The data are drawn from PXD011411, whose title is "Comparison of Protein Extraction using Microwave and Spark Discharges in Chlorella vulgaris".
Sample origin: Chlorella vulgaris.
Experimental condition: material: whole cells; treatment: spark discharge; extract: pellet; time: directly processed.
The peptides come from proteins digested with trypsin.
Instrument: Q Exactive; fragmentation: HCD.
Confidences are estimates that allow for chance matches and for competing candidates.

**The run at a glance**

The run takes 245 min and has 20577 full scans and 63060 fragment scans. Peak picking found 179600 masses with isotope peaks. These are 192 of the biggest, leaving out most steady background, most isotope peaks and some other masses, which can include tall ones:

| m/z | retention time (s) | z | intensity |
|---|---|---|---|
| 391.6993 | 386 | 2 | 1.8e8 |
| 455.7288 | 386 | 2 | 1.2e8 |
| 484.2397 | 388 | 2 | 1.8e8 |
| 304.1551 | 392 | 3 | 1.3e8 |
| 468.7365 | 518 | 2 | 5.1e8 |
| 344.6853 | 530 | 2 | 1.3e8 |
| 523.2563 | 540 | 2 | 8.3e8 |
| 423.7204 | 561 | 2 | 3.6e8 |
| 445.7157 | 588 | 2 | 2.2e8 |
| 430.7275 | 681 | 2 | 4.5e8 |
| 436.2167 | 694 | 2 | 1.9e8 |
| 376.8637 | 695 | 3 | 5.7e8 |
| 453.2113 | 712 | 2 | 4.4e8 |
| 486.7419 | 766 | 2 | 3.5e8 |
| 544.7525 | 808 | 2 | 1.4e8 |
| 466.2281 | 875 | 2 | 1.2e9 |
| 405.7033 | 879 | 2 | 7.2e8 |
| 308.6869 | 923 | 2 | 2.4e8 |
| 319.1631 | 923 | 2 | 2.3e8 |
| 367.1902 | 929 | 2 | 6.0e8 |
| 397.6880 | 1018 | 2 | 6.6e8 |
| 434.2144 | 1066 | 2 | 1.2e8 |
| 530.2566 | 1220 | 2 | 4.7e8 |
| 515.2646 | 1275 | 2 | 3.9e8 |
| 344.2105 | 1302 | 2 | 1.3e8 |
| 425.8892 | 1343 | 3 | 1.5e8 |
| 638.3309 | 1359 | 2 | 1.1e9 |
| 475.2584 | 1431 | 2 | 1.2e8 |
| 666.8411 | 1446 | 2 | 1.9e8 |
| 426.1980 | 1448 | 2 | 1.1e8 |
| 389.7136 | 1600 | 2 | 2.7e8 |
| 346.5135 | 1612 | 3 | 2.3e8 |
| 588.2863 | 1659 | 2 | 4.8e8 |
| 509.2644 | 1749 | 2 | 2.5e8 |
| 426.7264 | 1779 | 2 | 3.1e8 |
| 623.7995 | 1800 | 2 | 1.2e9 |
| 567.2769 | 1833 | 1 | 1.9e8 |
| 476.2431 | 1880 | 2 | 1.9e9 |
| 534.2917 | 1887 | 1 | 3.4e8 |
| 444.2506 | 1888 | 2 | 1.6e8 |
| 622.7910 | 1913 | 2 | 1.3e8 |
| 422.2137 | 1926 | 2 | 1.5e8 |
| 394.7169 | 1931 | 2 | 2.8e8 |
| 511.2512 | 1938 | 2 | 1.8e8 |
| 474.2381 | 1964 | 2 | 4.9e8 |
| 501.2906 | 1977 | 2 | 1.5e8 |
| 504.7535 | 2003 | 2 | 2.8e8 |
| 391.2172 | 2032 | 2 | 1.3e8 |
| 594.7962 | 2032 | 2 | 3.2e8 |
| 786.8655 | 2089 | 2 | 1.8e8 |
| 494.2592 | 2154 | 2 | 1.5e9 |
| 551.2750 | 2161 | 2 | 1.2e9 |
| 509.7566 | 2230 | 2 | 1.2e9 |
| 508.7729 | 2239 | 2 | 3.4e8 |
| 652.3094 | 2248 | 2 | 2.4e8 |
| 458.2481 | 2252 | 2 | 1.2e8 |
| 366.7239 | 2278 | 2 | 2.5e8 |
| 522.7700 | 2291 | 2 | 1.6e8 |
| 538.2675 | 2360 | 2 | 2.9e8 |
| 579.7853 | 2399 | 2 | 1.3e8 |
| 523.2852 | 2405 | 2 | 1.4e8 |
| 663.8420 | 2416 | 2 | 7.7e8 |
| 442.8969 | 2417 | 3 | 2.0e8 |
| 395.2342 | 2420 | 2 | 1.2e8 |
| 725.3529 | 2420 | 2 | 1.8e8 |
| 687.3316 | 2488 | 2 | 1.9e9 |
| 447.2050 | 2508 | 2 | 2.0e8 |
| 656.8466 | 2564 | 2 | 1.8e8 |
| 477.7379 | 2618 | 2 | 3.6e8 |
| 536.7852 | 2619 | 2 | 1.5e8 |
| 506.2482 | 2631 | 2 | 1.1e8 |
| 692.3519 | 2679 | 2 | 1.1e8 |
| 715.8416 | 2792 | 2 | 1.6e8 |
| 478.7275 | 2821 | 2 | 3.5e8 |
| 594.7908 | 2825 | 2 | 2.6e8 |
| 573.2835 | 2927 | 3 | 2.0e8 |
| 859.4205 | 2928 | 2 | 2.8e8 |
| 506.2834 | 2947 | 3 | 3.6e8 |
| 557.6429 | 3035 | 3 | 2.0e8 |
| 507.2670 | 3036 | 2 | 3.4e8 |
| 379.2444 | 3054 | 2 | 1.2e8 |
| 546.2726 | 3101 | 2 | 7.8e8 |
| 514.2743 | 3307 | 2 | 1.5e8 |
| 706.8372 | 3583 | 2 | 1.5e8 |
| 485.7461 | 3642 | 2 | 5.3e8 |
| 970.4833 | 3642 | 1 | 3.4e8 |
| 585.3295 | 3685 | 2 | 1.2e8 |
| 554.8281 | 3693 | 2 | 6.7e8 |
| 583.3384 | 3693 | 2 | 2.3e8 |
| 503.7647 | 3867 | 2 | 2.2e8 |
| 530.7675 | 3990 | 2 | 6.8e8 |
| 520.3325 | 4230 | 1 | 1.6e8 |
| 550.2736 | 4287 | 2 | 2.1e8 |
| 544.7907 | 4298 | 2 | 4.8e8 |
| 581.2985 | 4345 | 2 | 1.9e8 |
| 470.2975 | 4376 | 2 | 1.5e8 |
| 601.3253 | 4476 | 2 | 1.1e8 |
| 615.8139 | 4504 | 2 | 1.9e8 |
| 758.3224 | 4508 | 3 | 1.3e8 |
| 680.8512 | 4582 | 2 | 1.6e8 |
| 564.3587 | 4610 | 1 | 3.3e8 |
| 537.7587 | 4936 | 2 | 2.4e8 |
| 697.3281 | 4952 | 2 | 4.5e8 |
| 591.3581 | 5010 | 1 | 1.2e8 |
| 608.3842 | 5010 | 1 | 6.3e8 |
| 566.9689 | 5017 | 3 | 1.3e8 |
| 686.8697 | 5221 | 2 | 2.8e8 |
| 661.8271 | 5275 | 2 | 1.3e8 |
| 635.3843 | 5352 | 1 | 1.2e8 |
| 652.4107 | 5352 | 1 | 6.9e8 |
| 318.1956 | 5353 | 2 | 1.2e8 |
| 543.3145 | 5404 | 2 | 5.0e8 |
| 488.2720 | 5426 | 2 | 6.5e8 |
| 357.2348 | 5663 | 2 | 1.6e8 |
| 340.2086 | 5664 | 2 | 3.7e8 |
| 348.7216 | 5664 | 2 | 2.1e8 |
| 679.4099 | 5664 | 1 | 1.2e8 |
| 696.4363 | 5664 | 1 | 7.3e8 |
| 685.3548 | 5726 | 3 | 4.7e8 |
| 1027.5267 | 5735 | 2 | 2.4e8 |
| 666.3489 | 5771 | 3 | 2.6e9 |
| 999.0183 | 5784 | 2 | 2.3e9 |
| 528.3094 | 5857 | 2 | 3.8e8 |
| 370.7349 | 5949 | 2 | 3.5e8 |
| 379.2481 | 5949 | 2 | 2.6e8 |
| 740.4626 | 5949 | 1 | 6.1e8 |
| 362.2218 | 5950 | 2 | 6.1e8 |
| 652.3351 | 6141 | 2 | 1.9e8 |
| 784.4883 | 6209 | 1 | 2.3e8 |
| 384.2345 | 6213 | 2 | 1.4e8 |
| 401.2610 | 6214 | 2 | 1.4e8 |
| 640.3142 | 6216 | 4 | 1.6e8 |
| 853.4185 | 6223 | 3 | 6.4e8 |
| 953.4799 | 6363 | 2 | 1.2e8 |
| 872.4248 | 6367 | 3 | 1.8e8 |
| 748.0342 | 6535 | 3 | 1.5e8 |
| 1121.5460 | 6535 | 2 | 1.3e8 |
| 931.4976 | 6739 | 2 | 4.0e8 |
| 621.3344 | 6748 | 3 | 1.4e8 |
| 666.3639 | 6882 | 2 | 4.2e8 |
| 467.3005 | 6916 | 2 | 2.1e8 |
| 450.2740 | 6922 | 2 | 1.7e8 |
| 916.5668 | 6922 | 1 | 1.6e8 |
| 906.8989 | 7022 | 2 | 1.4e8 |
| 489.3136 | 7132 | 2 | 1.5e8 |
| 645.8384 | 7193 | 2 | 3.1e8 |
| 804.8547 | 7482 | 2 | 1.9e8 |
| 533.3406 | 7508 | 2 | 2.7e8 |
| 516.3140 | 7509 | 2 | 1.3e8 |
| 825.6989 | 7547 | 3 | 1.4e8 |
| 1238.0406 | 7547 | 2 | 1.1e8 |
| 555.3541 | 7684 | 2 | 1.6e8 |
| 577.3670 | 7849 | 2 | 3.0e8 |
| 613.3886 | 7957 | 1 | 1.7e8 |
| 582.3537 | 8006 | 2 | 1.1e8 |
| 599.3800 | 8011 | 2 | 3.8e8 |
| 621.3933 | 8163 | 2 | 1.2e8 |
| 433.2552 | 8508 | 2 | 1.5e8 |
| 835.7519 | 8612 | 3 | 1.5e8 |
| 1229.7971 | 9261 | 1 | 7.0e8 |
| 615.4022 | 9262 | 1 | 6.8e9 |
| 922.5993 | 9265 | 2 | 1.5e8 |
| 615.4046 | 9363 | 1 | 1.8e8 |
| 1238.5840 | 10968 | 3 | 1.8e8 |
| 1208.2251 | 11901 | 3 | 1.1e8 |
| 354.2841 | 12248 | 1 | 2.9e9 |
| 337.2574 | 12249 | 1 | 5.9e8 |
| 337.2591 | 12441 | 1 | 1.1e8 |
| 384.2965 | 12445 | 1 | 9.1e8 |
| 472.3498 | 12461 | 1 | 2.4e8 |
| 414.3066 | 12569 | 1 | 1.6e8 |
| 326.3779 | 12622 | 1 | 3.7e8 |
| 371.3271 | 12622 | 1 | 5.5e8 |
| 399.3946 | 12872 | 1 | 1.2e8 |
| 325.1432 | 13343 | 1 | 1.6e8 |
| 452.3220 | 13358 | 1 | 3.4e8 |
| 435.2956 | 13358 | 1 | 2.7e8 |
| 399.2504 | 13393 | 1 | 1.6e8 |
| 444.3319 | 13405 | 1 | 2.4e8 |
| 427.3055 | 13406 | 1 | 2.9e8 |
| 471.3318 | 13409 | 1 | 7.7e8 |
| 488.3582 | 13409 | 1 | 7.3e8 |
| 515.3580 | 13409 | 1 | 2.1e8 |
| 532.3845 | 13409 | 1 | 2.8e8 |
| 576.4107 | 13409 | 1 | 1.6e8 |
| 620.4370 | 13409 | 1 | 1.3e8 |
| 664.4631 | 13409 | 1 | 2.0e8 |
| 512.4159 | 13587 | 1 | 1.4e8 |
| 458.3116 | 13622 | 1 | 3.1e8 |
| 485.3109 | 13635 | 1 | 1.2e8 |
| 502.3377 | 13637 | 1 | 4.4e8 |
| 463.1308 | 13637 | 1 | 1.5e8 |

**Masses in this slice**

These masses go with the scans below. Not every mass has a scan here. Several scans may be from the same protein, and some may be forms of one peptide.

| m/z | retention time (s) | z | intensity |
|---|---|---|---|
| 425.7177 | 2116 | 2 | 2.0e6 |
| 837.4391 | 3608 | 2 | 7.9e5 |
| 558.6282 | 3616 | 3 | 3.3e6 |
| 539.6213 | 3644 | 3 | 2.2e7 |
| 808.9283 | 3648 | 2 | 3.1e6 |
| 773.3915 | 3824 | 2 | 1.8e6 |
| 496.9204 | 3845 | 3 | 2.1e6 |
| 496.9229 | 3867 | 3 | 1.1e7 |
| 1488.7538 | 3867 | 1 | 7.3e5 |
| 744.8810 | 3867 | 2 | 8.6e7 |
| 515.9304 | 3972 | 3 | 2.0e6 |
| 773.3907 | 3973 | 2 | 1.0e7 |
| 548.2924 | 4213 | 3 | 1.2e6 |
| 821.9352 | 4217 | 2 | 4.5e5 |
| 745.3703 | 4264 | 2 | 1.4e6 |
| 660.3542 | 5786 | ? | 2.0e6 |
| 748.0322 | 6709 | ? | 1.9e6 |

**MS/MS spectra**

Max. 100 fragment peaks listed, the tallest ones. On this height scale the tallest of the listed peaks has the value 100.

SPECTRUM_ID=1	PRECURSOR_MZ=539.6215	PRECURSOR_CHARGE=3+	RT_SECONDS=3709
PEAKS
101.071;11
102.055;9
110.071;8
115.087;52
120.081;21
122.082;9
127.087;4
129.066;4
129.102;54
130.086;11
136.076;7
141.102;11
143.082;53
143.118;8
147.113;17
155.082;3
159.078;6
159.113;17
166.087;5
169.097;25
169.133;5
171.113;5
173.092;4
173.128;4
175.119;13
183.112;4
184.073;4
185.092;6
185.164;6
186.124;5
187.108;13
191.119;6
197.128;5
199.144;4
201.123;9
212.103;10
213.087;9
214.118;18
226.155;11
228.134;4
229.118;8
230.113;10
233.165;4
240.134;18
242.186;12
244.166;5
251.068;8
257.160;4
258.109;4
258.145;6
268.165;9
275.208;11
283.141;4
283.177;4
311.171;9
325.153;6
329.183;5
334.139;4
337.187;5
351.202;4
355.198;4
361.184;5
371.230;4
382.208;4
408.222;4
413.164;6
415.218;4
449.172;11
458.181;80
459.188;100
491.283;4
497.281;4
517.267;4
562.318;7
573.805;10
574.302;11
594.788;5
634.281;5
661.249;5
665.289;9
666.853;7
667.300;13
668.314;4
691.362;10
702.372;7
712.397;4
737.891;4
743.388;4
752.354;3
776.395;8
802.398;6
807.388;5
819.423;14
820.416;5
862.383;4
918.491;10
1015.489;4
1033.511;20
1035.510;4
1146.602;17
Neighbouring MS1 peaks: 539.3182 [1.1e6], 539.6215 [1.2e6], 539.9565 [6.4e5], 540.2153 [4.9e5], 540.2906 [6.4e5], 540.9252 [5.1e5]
Candidate sequences:
#1 AAAASVLDVQEATDKK (99%)
What each peak is: 101.07 imm(Q), 102.06 imm(E), 115.09 a2, 129.10 y1-H2O, 130.09 y1-NH3, 143.08 b2, 147.11 y1, 186.12 a3, 187.11 y3-NH3(2+), 212.10 int AAS-H2O, 214.12 b3, 230.11 int AAS, 240.13 int ASV-H2O, 258.15 int ASV, 275.21 y2, 329.18 int AASV, 371.23 int ASVL, 415.22 int SVLD, 491.28 y4, 517.27 y9(2+), 562.32 y5, 573.81 y10(2+), 574.30 y10(2+)+i, 666.85 y12(2+), 691.36 y6, 702.37 y13(2+), 737.89 y14(2+), 802.40 y7-NH3, 819.42 y7, 918.49 y8, 1033.51 y9, 1146.60 y10

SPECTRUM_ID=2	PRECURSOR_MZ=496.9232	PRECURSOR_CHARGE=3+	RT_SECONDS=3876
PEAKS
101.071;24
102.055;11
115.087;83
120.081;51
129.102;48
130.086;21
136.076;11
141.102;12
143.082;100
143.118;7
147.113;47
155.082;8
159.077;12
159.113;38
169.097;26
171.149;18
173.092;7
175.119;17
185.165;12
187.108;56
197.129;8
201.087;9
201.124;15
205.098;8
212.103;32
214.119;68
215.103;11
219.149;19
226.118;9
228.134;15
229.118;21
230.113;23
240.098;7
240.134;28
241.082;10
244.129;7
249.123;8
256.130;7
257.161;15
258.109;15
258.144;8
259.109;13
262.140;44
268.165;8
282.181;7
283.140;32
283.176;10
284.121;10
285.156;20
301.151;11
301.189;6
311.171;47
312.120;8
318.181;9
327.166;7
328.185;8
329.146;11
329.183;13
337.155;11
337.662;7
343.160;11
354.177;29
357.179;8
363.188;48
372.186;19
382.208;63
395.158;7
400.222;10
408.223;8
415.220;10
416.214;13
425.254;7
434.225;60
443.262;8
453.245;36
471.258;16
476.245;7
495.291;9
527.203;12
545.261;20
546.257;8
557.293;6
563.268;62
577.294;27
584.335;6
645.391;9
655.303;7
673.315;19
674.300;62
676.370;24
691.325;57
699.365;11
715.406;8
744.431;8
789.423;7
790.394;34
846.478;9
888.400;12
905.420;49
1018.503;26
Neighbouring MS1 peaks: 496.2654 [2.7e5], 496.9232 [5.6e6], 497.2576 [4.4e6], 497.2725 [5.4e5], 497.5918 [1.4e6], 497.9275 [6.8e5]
Compared with scan 1, this peptide measures about 128.09 Da lighter. Shared peaks include scan 1's b2, b3 and y1. Shifted by that mass: scan 1's y4 to 363.19 (y3 here), y5 to 434.23 (y4 here), y6 to 563.27 (y5 here), y7 to 691.33 (y6 here), y8 to 790.39 (y7 here).
Candidate sequences:
#1 AAAASVLDVQEATDK (99%)
What each peak is: 101.07 imm(Q), 102.06 imm(E), 115.09 a2, 129.10 y1-H2O, 130.09 y1-NH3, 143.08 b2, 147.11 y1, 159.08 int AS, 159.11 int SV-CO, 169.10 int SV-H2O, 173.09 y3-H2O(2+), 187.11 int SV, 201.09 int EA, 201.12 int LD-CO, 212.10 int AAS-H2O, 214.12 b3, 215.10 int DV, 228.13 int VQ, 229.12 int LD, 230.11 int AAS, 240.10 int QE-H2O, 240.13 int ASV-H2O, 244.13 y2-H2O, 257.16 a4, 258.11 int QE, 258.14 int ASV, 262.14 y2, 285.16 b4, 301.15 int AAAS, 328.19 int VLD, 329.15 int QEA, 329.18 int AASV, 343.16 int DVQ, 354.18 b5-H2O, 357.18 int VQE, 363.19 y3, 372.19 b5, 415.22 int SVLD, 416.21 y4-H2O, 434.23 y4, 443.26 a6, 453.25 b6-H2O, 471.26 b6, 545.26 y5-H2O, 563.27 y5, 584.34 b7, 673.32 y6-H2O, 674.30 y6-NH3, 691.33 y6, 699.37 b8, 790.39 y7, 888.40 y8-NH3, 905.42 y8, 1018.50 y9

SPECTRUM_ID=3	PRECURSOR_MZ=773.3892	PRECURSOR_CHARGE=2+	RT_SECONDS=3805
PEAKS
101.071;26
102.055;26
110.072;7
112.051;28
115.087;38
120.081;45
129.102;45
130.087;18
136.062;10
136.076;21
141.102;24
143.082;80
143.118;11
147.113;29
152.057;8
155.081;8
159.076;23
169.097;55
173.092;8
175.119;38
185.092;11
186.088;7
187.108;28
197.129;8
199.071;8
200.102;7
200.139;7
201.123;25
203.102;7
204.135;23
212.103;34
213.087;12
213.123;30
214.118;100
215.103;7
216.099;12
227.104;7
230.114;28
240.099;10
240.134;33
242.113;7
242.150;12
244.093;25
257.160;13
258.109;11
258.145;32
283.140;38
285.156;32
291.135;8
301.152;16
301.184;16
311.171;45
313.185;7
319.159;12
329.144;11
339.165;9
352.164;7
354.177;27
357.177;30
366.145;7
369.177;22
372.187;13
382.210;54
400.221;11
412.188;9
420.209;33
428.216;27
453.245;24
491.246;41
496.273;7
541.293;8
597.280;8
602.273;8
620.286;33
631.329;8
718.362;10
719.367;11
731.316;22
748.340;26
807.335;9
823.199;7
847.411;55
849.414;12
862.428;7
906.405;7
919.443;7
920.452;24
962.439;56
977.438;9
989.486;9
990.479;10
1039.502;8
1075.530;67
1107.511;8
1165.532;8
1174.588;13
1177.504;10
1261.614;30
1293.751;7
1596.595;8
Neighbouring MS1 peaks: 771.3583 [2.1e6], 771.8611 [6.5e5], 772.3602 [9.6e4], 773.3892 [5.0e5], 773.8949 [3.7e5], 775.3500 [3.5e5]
Compared with scan 2, the neutral mass is about 57.02 Da heavier. Shared peaks include scan 2's b2, b3, b4, b5 and y1. Moved by the same mass: that scan's y2 to 319.16, y3 to 420.21, y4 to 491.25, y5 to 620.29, y6 to 748.34.
Candidate sequences:
#1 AAAASVLDVQEATD(+57.02)K (75%)
What each peak is: 101.07 imm(Q), 102.06 imm(E), 115.09 a2, 129.10 y1-H2O, 130.09 y1-NH3, 143.08 b2, 147.11 y1, 212.10 int AAS-H2O, 214.12 b3, 230.11 int AAS, 240.13 int ASV-H2O, 257.16 a4, 258.15 int ASV, 285.16 b4, 301.15 y2-H2O, 319.16 y2, 329.14 int QEA, 339.17 int VQE-H2O, 354.18 b5-H2O, 357.18 int VQE, 372.19 b5, 420.21 y3, 428.22 int VQEA, 453.25 b6-H2O, 491.25 y4, 602.27 y5-H2O, 620.29 y5, 731.32 y6-NH3, 748.34 y6, 847.41 y7, 962.44 y8, 1075.53 y9, 1174.59 y10, 1261.61 y11

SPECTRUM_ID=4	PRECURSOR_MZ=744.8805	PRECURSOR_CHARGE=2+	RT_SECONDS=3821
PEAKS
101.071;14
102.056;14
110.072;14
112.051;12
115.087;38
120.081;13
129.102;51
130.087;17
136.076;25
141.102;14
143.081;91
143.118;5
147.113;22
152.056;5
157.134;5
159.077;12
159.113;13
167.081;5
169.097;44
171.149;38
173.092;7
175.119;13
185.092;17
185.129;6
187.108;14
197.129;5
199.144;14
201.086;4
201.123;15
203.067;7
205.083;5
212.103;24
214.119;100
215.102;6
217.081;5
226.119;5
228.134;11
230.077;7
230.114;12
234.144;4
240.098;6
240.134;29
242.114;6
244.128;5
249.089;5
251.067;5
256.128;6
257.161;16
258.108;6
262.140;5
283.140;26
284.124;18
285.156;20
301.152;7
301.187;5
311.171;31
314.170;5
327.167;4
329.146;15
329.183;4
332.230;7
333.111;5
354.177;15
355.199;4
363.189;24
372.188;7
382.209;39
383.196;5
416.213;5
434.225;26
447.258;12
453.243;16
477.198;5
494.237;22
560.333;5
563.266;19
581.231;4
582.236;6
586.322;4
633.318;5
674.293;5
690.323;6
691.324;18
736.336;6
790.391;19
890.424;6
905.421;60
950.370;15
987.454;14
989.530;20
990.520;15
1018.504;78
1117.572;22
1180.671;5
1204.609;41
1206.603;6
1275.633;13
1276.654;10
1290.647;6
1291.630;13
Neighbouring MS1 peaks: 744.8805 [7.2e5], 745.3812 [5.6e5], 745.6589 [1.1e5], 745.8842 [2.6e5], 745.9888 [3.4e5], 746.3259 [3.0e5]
The same neutral mass as scan 2, at another charge. The peaks in common include scan 2's y2, y3, y4, y5, y6, y7, y8 and y9.
Candidate sequences:
#1 AAAASVLDVQEATDK (99%)
What each peak is: 101.07 imm(Q), 102.06 imm(E), 115.09 a2, 129.10 y1-H2O, 130.09 y1-NH3, 143.08 b2, 147.11 y1, 159.08 int AS, 159.11 int SV-CO, 169.10 int SV-H2O, 173.09 int AT, 187.11 int SV, 201.09 int EA, 212.10 int AAS-H2O, 214.12 b3, 215.10 int DV, 217.08 int TD, 228.13 int VQ, 230.11 int AAS, 240.10 int QE-H2O, 244.13 y2-H2O, 257.16 a4, 258.11 int QE, 262.14 y2, 285.16 b4, 301.15 int AAAS, 329.15 int QEA, 329.18 int AASV, 354.18 b5-H2O, 363.19 y3, 372.19 b5, 416.21 y4-H2O, 434.23 y4, 453.24 b6-H2O, 563.27 y5, 674.29 y6-NH3, 691.32 y6, 790.39 y7, 905.42 y8, 1018.50 y9, 1117.57 y10, 1204.61 y11, 1275.63 y12

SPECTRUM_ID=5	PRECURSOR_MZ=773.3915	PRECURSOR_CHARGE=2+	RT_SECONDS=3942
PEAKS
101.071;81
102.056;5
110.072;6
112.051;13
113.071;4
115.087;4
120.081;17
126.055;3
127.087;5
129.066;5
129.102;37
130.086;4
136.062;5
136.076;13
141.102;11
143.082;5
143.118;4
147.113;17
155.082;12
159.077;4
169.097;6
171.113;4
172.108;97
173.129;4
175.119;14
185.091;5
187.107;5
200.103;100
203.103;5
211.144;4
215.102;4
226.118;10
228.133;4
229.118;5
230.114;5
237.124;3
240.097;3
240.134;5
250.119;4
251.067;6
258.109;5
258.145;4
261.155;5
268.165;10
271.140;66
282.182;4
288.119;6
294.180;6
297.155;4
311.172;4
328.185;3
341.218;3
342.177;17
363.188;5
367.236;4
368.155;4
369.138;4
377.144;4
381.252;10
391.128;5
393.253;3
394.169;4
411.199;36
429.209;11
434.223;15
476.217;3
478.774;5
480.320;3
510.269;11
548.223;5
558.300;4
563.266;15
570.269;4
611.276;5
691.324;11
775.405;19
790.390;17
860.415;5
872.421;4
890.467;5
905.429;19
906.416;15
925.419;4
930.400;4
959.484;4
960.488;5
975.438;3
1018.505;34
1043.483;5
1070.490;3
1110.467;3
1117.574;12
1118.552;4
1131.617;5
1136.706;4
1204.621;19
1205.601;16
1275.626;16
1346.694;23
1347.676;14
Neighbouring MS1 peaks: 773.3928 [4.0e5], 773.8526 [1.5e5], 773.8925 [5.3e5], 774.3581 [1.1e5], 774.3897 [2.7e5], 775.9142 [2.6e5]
Compared with scan 2, the neutral mass is about 57.02 Da heavier. The peaks in common include scan 2's y1, y3, y4, y5, y6, y7, y8 and y9. Shifted by that mass: scan 2's b2 to 200.10, b3 to 271.14, b4 to 342.18, b5 to 429.21.
Candidate sequences:
#1 (+57.02)-AAAASVLDVQEATDK (90%)
What each peak is: 101.07 a1, 102.06 imm(E), 115.09 int AA-CO, 129.07 b1, 129.10 y1-H2O, 130.09 y1-NH3, 143.08 int AA, 147.11 y1, 159.08 int AS, 169.10 int SV-H2O, 172.11 a2, 187.11 int SV, 200.10 b2, 215.10 int DV, 228.13 int VQ, 229.12 int LD, 230.11 int AAS, 240.10 int QE-H2O, 240.13 int ASV-H2O, 258.11 int QE, 258.15 int ASV, 271.14 b3, 288.12 int ATD, 328.19 int VLD, 342.18 b4, 363.19 y3, 411.20 b5-H2O, 429.21 b5, 434.22 y4, 510.27 b6-H2O, 563.27 y5, 691.32 y6, 790.39 y7, 905.43 y8, 1018.51 y9, 1117.57 y10, 1204.62 y11, 1275.63 y12, 1346.69 y13

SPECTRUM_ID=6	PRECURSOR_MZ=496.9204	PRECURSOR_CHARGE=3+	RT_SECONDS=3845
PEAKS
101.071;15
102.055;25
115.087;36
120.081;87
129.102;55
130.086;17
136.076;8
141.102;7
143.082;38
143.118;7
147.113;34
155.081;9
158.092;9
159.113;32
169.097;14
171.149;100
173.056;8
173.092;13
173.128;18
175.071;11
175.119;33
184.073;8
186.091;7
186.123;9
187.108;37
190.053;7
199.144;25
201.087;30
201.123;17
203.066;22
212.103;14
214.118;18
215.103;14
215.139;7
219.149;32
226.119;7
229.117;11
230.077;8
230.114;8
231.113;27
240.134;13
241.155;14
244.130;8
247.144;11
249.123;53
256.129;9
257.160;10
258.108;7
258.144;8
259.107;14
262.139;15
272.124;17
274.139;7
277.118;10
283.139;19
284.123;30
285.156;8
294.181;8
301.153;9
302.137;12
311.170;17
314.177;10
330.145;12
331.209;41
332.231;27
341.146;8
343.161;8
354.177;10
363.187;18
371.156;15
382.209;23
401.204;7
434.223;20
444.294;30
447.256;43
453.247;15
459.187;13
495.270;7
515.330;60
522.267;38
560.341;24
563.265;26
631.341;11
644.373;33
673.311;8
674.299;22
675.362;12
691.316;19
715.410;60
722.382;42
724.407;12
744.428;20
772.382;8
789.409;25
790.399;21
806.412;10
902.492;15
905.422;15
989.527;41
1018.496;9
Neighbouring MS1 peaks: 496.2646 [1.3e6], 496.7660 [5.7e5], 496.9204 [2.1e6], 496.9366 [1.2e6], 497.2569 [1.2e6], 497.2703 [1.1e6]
Same neutral mass as scan 4, in a different charge state and at about the same time. Shared peaks include that scan's y1, y2, y3, y4, y5, y7, y8 and y9.
Candidate sequences:
#1 AAAASVLDVQEATDK (99%)
What each peak is: 101.07 imm(Q), 102.06 imm(E), 115.09 a2, 129.10 y1-H2O, 130.09 y1-NH3, 143.08 b2, 147.11 y1, 173.09 y3-H2O(2+), 186.12 a3, 214.12 b3, 244.13 y2-H2O, 257.16 a4, 262.14 y2, 285.16 b4, 354.18 b5-H2O, 363.19 y3, 434.22 y4, 453.25 b6-H2O, 563.27 y5, 673.31 y6-H2O, 674.30 y6-NH3, 772.38 y7-H2O, 790.40 y7, 905.42 y8, 1018.50 y9
Further peaks fit a co-eluting peptide: VVDSVSLNDLDGKK (3+), giving 199.14 b2, 332.23 y3, 401.20 b4, 447.26 y4, 560.34 y5, 675.36 y6, 789.41 y7, 902.49 y8, 989.53 y9

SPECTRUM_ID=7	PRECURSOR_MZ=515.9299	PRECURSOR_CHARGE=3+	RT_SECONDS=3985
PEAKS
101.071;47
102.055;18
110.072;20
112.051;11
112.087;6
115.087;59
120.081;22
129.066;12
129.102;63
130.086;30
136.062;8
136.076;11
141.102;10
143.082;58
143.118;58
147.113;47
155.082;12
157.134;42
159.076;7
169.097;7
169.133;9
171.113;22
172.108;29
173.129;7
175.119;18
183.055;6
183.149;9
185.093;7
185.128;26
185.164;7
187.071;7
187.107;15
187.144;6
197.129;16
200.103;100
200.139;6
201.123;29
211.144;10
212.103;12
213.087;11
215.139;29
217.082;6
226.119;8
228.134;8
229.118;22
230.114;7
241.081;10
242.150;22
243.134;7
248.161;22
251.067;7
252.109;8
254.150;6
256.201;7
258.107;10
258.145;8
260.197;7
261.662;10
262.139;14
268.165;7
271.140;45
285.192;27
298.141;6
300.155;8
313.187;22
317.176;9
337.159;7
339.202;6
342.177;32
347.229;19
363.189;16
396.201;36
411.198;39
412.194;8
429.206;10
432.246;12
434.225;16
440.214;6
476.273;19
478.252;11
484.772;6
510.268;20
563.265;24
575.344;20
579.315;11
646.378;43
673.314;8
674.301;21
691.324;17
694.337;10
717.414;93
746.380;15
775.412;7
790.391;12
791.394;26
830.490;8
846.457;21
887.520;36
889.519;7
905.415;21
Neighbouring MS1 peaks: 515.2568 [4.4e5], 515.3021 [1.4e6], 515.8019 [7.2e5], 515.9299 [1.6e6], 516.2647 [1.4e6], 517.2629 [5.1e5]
Same neutral mass as scan 5, at another charge. Shared peaks include scan 5's b5, y1, y3, y4, y5, y6, y7 and y8.
Candidate sequences:
#1 (+57.02)-AAAASVLDVQEATDK (90%)
What each peak is: 101.07 a1, 102.06 imm(E), 129.07 b1, 129.10 y1-H2O, 130.09 y1-NH3, 147.11 y1, 172.11 a2, 200.10 b2, 212.10 int AAS-H2O, 230.11 int AAS, 258.15 int ASV, 262.14 y2, 271.14 b3, 337.16 y6-H2O(2+), 342.18 b4, 363.19 y3, 411.20 b5-H2O, 429.21 b5, 434.23 y4, 510.27 b6-H2O, 563.27 y5, 673.31 y6-H2O, 674.30 y6-NH3, 691.32 y6, 790.39 y7, 905.42 y8

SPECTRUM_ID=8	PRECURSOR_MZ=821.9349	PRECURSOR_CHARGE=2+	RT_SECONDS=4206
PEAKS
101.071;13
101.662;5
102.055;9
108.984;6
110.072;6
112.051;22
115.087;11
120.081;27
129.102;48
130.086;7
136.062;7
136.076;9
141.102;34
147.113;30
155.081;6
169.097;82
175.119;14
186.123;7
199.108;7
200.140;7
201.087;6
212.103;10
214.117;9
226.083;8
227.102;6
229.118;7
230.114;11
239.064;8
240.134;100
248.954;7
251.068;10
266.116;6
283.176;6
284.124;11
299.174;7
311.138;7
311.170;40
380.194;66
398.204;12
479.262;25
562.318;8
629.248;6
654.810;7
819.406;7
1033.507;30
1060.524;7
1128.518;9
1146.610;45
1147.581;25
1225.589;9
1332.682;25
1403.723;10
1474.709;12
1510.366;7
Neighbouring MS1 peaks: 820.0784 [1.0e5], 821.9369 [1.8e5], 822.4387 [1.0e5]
Compared with scan 1, the neutral mass is about 26.01 Da heavier. Recurring here: that scan's y1, y5, y7, y9 and y10. Moved by the same mass: that scan's b2 to 169.10, b3 to 240.13.
Candidate sequences:
#1 (+26.02)-AAAASVLDVQEATDKK (90%)
What each peak is: 101.07 imm(Q), 102.06 imm(E), 129.10 y1-H2O, 130.09 y1-NH3, 141.10 a2, 147.11 y1, 169.10 b2, 201.09 int EA, 212.10 int AAS-H2O, 214.12 int AAA, 229.12 int LD, 230.11 int AAS, 240.13 b3, 283.18 a4, 311.17 b4, 380.19 b5-H2O, 398.20 b5, 479.26 b6-H2O, 562.32 y5, 819.41 y7, 1033.51 y9, 1146.61 y10, 1332.68 y12, 1403.72 y13

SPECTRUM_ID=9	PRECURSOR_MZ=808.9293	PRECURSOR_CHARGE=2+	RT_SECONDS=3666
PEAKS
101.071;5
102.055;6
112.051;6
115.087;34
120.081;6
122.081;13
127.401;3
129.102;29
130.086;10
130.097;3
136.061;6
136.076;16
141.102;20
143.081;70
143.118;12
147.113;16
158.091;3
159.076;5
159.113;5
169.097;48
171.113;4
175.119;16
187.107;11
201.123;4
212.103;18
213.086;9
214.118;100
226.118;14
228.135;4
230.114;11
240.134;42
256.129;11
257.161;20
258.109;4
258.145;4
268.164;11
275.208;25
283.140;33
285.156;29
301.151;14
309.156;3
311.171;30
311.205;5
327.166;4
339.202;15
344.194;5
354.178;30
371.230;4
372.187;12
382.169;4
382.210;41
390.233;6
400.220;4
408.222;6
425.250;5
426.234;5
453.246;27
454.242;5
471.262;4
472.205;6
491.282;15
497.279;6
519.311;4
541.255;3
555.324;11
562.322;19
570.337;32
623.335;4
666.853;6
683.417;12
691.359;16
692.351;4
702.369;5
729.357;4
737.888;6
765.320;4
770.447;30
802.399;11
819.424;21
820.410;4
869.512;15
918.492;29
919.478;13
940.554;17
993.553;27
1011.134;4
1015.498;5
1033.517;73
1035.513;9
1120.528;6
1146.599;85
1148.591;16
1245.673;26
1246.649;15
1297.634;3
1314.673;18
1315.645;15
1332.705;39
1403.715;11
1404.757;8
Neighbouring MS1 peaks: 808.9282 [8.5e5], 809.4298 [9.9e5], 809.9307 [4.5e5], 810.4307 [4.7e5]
Same neutral mass as scan 1, at another charge. The peaks in common include that scan's y6, y7, y8, y9, y10, y12(2+), y13(2+) and y14(2+).
Candidate sequences:
#1 AAAASVLDVQEATDKK (99%)
What each peak is: 101.07 imm(Q), 102.06 imm(E), 115.09 a2, 129.10 y1-H2O, 130.09 y1-NH3, 143.08 b2, 147.11 y1, 159.08 int AS, 159.11 int SV-CO, 169.10 int SV-H2O, 187.11 int SV, 212.10 int AAS-H2O, 214.12 b3, 228.14 int VQ, 230.11 int AAS, 240.13 int ASV-H2O, 257.16 a4, 258.11 int QE, 258.15 int ASV, 275.21 y2, 285.16 b4, 301.15 int AAAS, 344.19 a5, 354.18 b5-H2O, 371.23 int ASVL, 372.19 b5, 390.23 y3, 453.25 b6-H2O, 471.26 b6, 472.21 int DVQE, 491.28 y4, 562.32 y5, 623.34 y11(2+), 666.85 y12(2+), 691.36 y6, 702.37 y13(2+), 737.89 y14(2+), 802.40 y7-NH3, 819.42 y7, 918.49 y8, 1015.50 y9-H2O, 1033.52 y9, 1146.60 y10, 1245.67 y11, 1314.67 y12-H2O, 1332.71 y12, 1403.72 y13

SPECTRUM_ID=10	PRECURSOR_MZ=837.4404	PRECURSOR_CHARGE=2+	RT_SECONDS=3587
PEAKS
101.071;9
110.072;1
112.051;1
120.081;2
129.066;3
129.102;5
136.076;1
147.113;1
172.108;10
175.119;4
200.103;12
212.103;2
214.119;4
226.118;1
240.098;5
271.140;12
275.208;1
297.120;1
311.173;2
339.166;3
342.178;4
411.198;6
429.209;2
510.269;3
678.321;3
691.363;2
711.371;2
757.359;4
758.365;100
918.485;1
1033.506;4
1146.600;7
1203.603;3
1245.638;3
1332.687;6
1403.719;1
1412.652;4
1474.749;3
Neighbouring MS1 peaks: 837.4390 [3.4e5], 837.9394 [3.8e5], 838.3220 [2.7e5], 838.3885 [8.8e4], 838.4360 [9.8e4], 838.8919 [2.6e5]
Relative to scan 9, this peptide measures about 57.02 Da heavier. The peaks in common include scan 9's y1, y2, y6, y8 and y10. Shifted by that mass: scan 9's b2 to 200.10, b3 to 271.14, b4 to 342.18, b5 to 429.21.
Candidate sequences:
#1 (+57.02)-AAAASVLDVQEATDKK (85%)
What each peak is: 101.07 a1, 129.07 b1, 129.10 y1-H2O, 147.11 y1, 172.11 a2, 200.10 b2, 214.12 int AAA, 271.14 b3, 275.21 y2, 342.18 b4, 411.20 b5-H2O, 429.21 b5, 510.27 b6-H2O, 691.36 y6, 918.49 y8, 1146.60 y10

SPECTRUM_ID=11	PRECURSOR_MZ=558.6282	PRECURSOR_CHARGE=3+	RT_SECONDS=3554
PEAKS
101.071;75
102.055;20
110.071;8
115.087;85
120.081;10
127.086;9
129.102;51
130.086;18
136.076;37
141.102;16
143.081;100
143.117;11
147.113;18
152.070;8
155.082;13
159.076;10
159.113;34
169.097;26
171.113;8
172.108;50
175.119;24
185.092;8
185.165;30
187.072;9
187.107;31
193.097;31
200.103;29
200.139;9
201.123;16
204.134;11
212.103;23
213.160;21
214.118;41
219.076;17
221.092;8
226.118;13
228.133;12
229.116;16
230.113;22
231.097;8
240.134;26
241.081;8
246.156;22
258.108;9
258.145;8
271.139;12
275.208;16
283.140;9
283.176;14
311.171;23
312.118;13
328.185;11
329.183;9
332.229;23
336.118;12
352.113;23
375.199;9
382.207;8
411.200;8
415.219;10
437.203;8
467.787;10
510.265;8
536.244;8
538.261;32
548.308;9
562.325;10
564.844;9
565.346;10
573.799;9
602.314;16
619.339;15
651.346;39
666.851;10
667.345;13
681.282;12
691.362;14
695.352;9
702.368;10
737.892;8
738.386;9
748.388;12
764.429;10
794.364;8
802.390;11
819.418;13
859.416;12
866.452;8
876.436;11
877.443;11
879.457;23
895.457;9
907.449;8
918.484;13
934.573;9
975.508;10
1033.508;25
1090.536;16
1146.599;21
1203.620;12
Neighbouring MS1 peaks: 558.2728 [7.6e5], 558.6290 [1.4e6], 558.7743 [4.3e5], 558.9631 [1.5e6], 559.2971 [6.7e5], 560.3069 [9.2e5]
The same neutral mass as scan 10, in a different charge state. Recurring here: that scan's b2, b3, y1, y2, y6, y8 and y10.
Candidate sequences:
#1 (+57.02)-AAAASVLDVQEATDKK (65%)
What each peak is: 101.07 a1, 102.06 imm(E), 129.10 y1-H2O, 130.09 y1-NH3, 147.11 y1, 172.11 a2, 187.11 y3-NH3(2+), 200.10 b2, 212.10 int AAS-H2O, 214.12 int AAA, 230.11 int AAS, 240.13 int ASV-H2O, 258.15 int ASV, 271.14 b3, 275.21 y2, 328.19 int VLD, 329.18 int AASV, 411.20 b5-H2O, 415.22 int SVLD, 510.27 b6-H2O, 562.33 y5, 573.80 y10(2+), 666.85 y12(2+), 691.36 y6, 702.37 y13(2+), 737.89 y14(2+), 738.39 b8-H2O, 802.39 y7-NH3, 819.42 y7, 918.48 y8, 1033.51 y9, 1146.60 y10

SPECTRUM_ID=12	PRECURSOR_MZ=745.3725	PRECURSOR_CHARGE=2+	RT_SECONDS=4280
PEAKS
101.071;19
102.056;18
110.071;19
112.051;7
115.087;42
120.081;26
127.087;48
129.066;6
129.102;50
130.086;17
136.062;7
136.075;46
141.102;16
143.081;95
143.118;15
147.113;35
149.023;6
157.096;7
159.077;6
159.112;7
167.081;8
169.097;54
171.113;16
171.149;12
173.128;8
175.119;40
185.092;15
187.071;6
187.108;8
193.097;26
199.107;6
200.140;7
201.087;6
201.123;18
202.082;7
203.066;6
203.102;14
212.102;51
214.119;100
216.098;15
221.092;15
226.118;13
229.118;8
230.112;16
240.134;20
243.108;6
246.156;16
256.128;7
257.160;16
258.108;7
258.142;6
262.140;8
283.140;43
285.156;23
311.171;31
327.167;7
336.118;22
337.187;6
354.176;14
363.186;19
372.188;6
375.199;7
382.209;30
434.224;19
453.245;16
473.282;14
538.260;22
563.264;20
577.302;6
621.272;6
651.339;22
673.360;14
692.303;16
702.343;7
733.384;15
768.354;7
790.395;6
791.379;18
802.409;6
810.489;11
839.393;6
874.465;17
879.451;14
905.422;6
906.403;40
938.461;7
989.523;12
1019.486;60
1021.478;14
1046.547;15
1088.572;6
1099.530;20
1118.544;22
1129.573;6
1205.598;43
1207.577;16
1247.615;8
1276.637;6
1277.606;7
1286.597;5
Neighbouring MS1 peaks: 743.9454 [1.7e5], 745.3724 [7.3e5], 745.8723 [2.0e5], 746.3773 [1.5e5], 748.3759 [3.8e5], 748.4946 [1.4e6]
Against scan 2, this peptide measures about 0.98 Da heavier. The peaks in common include scan 2's b3, b4, b5, y1, y2, y3, y4 and y5. Moved by the same mass: scan 2's y6 to 692.30, y7 to 791.38, y8 to 906.40, y9 to 1019.49.
Candidate sequences:
#1 AAAASVLDVQ(+0.98)EATDK (99%)
What each peak is: 102.06 imm(E), 115.09 a2, 129.10 y1-H2O, 130.09 y1-NH3, 143.08 b2, 147.11 y1, 212.10 int AAS-H2O, 214.12 b3, 230.11 int AAS, 240.13 int ASV-H2O, 257.16 a4, 258.14 int ASV, 262.14 y2, 285.16 b4, 354.18 b5-H2O, 363.19 y3, 372.19 b5, 434.22 y4, 453.25 b6-H2O, 563.26 y5, 692.30 y6, 791.38 y7, 906.40 y8, 1019.49 y9, 1118.54 y10, 1205.60 y11, 1276.64 y12

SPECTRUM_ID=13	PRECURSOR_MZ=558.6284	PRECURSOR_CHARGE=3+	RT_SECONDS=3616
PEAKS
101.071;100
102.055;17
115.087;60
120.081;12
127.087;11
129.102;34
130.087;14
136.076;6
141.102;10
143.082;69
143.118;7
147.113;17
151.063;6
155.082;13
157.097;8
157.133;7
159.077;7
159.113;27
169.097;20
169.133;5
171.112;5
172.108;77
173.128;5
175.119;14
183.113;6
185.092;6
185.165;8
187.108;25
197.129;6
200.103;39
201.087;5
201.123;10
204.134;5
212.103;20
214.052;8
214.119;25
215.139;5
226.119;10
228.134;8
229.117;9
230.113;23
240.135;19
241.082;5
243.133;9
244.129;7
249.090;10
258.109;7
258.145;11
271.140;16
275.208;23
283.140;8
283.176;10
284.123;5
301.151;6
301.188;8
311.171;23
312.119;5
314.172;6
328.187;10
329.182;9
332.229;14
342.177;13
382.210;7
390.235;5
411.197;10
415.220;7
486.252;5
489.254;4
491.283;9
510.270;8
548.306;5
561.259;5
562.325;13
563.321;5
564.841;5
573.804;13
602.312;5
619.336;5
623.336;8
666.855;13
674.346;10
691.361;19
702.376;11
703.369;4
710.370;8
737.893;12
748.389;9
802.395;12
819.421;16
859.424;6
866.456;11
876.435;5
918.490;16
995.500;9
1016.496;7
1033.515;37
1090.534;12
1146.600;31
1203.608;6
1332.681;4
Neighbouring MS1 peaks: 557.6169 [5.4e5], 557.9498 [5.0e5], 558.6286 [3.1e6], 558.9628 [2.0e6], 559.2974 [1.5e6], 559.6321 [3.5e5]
The same neutral mass as scan 10, in a different charge state and at about the same time. Recurring here: that scan's b2, b3, b4, y1, y2, y6, y8 and y10.
Candidate sequences:
#1 (+57.02)-AAAASVLDVQEATDKK (70%)
What each peak is: 101.07 a1, 102.06 imm(E), 115.09 int AA-CO, 129.10 y1-H2O, 130.09 y1-NH3, 143.08 int AA, 147.11 y1, 159.08 int AS, 172.11 a2, 187.11 y3-NH3(2+), 200.10 b2, 201.09 int EA, 201.12 int LD-CO, 212.10 int AAS-H2O, 214.12 int AAA, 228.13 int VQ, 229.12 int LD, 230.11 int AAS, 240.14 int ASV-H2O, 244.13 int DK, 258.11 int QE, 258.15 int ASV, 271.14 b3, 275.21 y2, 301.15 int AAAS, 328.19 int VLD, 329.18 int AASV, 342.18 b4, 390.24 y3, 411.20 b5-H2O, 415.22 int SVLD, 491.28 y4, 510.27 b6-H2O, 562.33 y5, 573.80 y10(2+), 623.34 y11(2+), 666.86 y12(2+), 691.36 y6, 702.38 y13(2+), 737.89 y14(2+), 802.40 y7-NH3, 819.42 y7, 918.49 y8, 1016.50 y9-NH3, 1033.52 y9, 1146.60 y10

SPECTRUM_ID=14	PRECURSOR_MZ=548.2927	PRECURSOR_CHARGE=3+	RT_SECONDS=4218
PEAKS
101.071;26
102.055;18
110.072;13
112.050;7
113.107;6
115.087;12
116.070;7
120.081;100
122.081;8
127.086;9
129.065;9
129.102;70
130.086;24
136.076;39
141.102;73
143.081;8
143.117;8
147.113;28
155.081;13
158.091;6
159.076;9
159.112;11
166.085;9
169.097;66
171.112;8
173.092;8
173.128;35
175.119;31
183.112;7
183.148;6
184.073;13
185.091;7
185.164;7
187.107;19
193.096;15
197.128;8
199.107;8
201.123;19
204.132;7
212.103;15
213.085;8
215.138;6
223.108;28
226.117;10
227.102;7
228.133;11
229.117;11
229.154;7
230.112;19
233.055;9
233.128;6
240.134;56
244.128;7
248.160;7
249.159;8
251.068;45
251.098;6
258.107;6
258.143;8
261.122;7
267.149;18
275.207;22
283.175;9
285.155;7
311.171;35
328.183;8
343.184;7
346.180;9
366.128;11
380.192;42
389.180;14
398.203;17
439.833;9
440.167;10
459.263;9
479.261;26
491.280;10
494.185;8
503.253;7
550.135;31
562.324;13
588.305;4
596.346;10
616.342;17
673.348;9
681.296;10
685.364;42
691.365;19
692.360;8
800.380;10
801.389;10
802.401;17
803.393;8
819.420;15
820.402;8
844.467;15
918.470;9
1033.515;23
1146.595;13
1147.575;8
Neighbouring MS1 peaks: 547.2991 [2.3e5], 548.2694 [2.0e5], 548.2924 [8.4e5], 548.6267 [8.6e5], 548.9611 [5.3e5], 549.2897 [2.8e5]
Same neutral mass as scan 8, in a different charge state and at about the same time. Shared peaks include that scan's b3, b4, b5, y1, y5, y7, y9 and y10.
Candidate sequences:
#1 (+26.02)-AAAASVLDVQEATDKK (90%)
What each peak is: 101.07 imm(Q), 102.06 imm(E), 129.10 y1-H2O, 130.09 y1-NH3, 141.10 a2, 147.11 y1, 169.10 b2, 187.11 y3-NH3(2+), 212.10 int AAS-H2O, 230.11 int AAS, 240.13 b3, 258.14 int ASV, 275.21 y2, 283.18 a4, 311.17 b4, 328.18 int VLD, 346.18 y6(2+), 380.19 b5-H2O, 398.20 b5, 479.26 b6-H2O, 491.28 y4, 562.32 y5, 673.35 y6-H2O, 691.37 y6, 802.40 y7-NH3, 819.42 y7, 1033.52 y9, 1146.60 y10

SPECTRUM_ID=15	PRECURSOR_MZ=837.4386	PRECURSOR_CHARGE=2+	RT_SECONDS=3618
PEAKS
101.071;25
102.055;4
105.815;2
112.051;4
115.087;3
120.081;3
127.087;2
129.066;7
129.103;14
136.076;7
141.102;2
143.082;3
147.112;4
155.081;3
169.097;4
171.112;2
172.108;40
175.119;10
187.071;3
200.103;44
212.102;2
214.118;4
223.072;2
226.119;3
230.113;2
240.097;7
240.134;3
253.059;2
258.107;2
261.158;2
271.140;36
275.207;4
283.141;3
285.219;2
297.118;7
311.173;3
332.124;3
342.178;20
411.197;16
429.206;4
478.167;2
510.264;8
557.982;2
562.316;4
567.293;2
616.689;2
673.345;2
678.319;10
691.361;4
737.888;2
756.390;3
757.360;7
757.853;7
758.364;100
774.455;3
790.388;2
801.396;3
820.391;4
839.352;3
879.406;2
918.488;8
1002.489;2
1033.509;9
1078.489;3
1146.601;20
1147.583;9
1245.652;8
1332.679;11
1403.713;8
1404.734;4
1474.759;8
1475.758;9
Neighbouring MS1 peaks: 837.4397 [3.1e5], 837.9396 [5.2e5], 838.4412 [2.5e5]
The same precursor as scan 10. The peaks in common include that scan's b3, b4, b5, y1, y2, y6, y8 and y10.
Candidate sequences:
#1 (+57.02)-AAAASVLDVQEATDKK (85%)
What each peak is: 101.07 a1, 102.06 imm(E), 115.09 int AA-CO, 129.07 b1, 129.10 y1-H2O, 143.08 int AA, 147.11 y1, 172.11 a2, 200.10 b2, 212.10 int AAS-H2O, 214.12 int AAA, 230.11 int AAS, 240.10 int QE-H2O, 258.11 int QE, 271.14 b3, 275.21 y2, 342.18 b4, 411.20 b5-H2O, 429.21 b5, 510.26 b6-H2O, 562.32 y5, 673.35 y6-H2O, 691.36 y6, 737.89 y14(2+), 756.39 b8, 801.40 y7-H2O, 918.49 y8, 1033.51 y9, 1146.60 y10, 1245.65 y11, 1332.68 y12, 1403.71 y13, 1474.76 y14, 1475.76 y14+i

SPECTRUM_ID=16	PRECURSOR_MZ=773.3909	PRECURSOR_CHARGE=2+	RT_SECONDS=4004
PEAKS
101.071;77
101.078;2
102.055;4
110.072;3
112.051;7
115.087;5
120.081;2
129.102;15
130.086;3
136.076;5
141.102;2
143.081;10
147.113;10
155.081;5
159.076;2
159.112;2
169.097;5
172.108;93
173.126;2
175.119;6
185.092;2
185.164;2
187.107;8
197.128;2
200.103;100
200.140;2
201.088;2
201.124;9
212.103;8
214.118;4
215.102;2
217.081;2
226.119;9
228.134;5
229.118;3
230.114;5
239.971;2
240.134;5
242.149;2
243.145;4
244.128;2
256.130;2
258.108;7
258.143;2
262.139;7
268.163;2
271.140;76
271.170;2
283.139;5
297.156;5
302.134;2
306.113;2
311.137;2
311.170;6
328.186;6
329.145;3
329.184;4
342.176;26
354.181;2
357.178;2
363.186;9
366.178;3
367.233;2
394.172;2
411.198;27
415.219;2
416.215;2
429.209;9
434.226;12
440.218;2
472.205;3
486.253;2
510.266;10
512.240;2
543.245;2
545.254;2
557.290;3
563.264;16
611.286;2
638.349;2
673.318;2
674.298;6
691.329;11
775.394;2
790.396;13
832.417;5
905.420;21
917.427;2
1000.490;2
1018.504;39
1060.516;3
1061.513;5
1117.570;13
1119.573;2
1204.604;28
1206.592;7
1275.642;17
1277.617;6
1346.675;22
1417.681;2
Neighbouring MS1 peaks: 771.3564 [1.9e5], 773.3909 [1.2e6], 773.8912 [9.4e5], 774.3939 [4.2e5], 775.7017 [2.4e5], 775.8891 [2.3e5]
The same neutral mass as scan 7, in a different charge state and at about the same time. Shared peaks include scan 7's y1, y2, y3, y4, y5, y6, y7 and y8.
Candidate sequences:
#1 (+57.02)-AAAASVLDVQEATDK (70%)
What each peak is: 101.07 a1, 102.06 imm(E), 115.09 int AA-CO, 129.10 y1-H2O, 130.09 y1-NH3, 143.08 int AA, 147.11 y1, 159.08 int AS, 159.11 int SV-CO, 169.10 int SV-H2O, 172.11 a2, 187.11 int SV, 200.10 b2, 200.14 int VQ-CO, 201.09 int EA, 201.12 int LD-CO, 212.10 int AAS-H2O, 214.12 int AAA, 215.10 int DV, 217.08 int TD, 228.13 int VQ, 229.12 int LD, 230.11 int AAS, 240.13 int ASV-H2O, 243.15 a3, 244.13 y2-H2O, 258.11 int QE, 258.14 int ASV, 262.14 y2, 271.14 b3, 302.13 int EAT, 311.14 int QEA-H2O, 328.19 int VLD, 329.15 int QEA, 329.18 int AASV, 342.18 b4, 357.18 int VQE, 363.19 y3, 411.20 b5-H2O, 415.22 int SVLD, 416.22 y4-H2O, 429.21 b5, 434.23 y4, 472.21 int DVQE, 510.27 b6-H2O, 545.25 y5-H2O, 563.26 y5, 673.32 y6-H2O, 674.30 y6-NH3, 691.33 y6, 790.40 y7, 905.42 y8, 1000.49 y9-H2O, 1018.50 y9, 1117.57 y10, 1204.60 y11, 1275.64 y12, 1346.68 y13

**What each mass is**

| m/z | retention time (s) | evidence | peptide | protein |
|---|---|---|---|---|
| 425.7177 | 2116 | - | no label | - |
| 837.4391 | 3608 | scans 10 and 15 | (+57.02)-AAAASVLDVQEATDKK | PsbP C-terminal domain-containing protein (A0A9D4YXG9) |
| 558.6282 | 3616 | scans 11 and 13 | (+57.02)-AAAASVLDVQEATDKK (uncertain) | PsbP C-terminal domain-containing protein (A0A9D4YXG9), if the peptide is right |
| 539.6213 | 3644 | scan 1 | AAAASVLDVQEATDKK | PsbP C-terminal domain-containing protein (A0A9D4YXG9) |
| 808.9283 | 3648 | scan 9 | AAAASVLDVQEATDKK | PsbP C-terminal domain-containing protein (A0A9D4YXG9) |
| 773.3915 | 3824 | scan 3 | AAAASVLDVQEATD(+57.02)K (uncertain) | PsbP C-terminal domain-containing protein (A0A9D4YXG9), if the peptide is right |
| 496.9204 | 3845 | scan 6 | AAAASVLDVQEATDK | PsbP C-terminal domain-containing protein (A0A9D4YXG9) |
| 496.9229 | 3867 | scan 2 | AAAASVLDVQEATDK | PsbP C-terminal domain-containing protein (A0A9D4YXG9) |
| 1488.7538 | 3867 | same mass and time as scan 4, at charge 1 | AAAASVLDVQEATDK | PsbP C-terminal domain-containing protein (A0A9D4YXG9) |
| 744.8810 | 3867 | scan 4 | AAAASVLDVQEATDK | PsbP C-terminal domain-containing protein (A0A9D4YXG9) |
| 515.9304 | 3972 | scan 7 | (+57.02)-AAAASVLDVQEATDK | PsbP C-terminal domain-containing protein (A0A9D4YXG9) |
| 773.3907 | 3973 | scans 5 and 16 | (+57.02)-AAAASVLDVQEATDK | PsbP C-terminal domain-containing protein (A0A9D4YXG9) |
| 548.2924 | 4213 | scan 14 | (+26.02)-AAAASVLDVQEATDKK | PsbP C-terminal domain-containing protein (A0A9D4YXG9) |
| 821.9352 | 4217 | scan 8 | (+26.02)-AAAASVLDVQEATDKK | PsbP C-terminal domain-containing protein (A0A9D4YXG9) |
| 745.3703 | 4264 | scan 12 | AAAASVLDVQ(+0.98)EATDK | PsbP C-terminal domain-containing protein (A0A9D4YXG9) |
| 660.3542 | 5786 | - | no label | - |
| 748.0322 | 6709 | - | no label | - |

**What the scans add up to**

- Scans 1, 2, 4, 5, 6, 7, 8, 9, 10, 12, 14 and 15: 2 peptides of PsbP C-terminal domain-containing protein (D9Q98_003781, A0A9D4YXG9). These scans cover residues 170-185 of its 249 residues. Scans 3, 11, 13 and 16 may belong here too.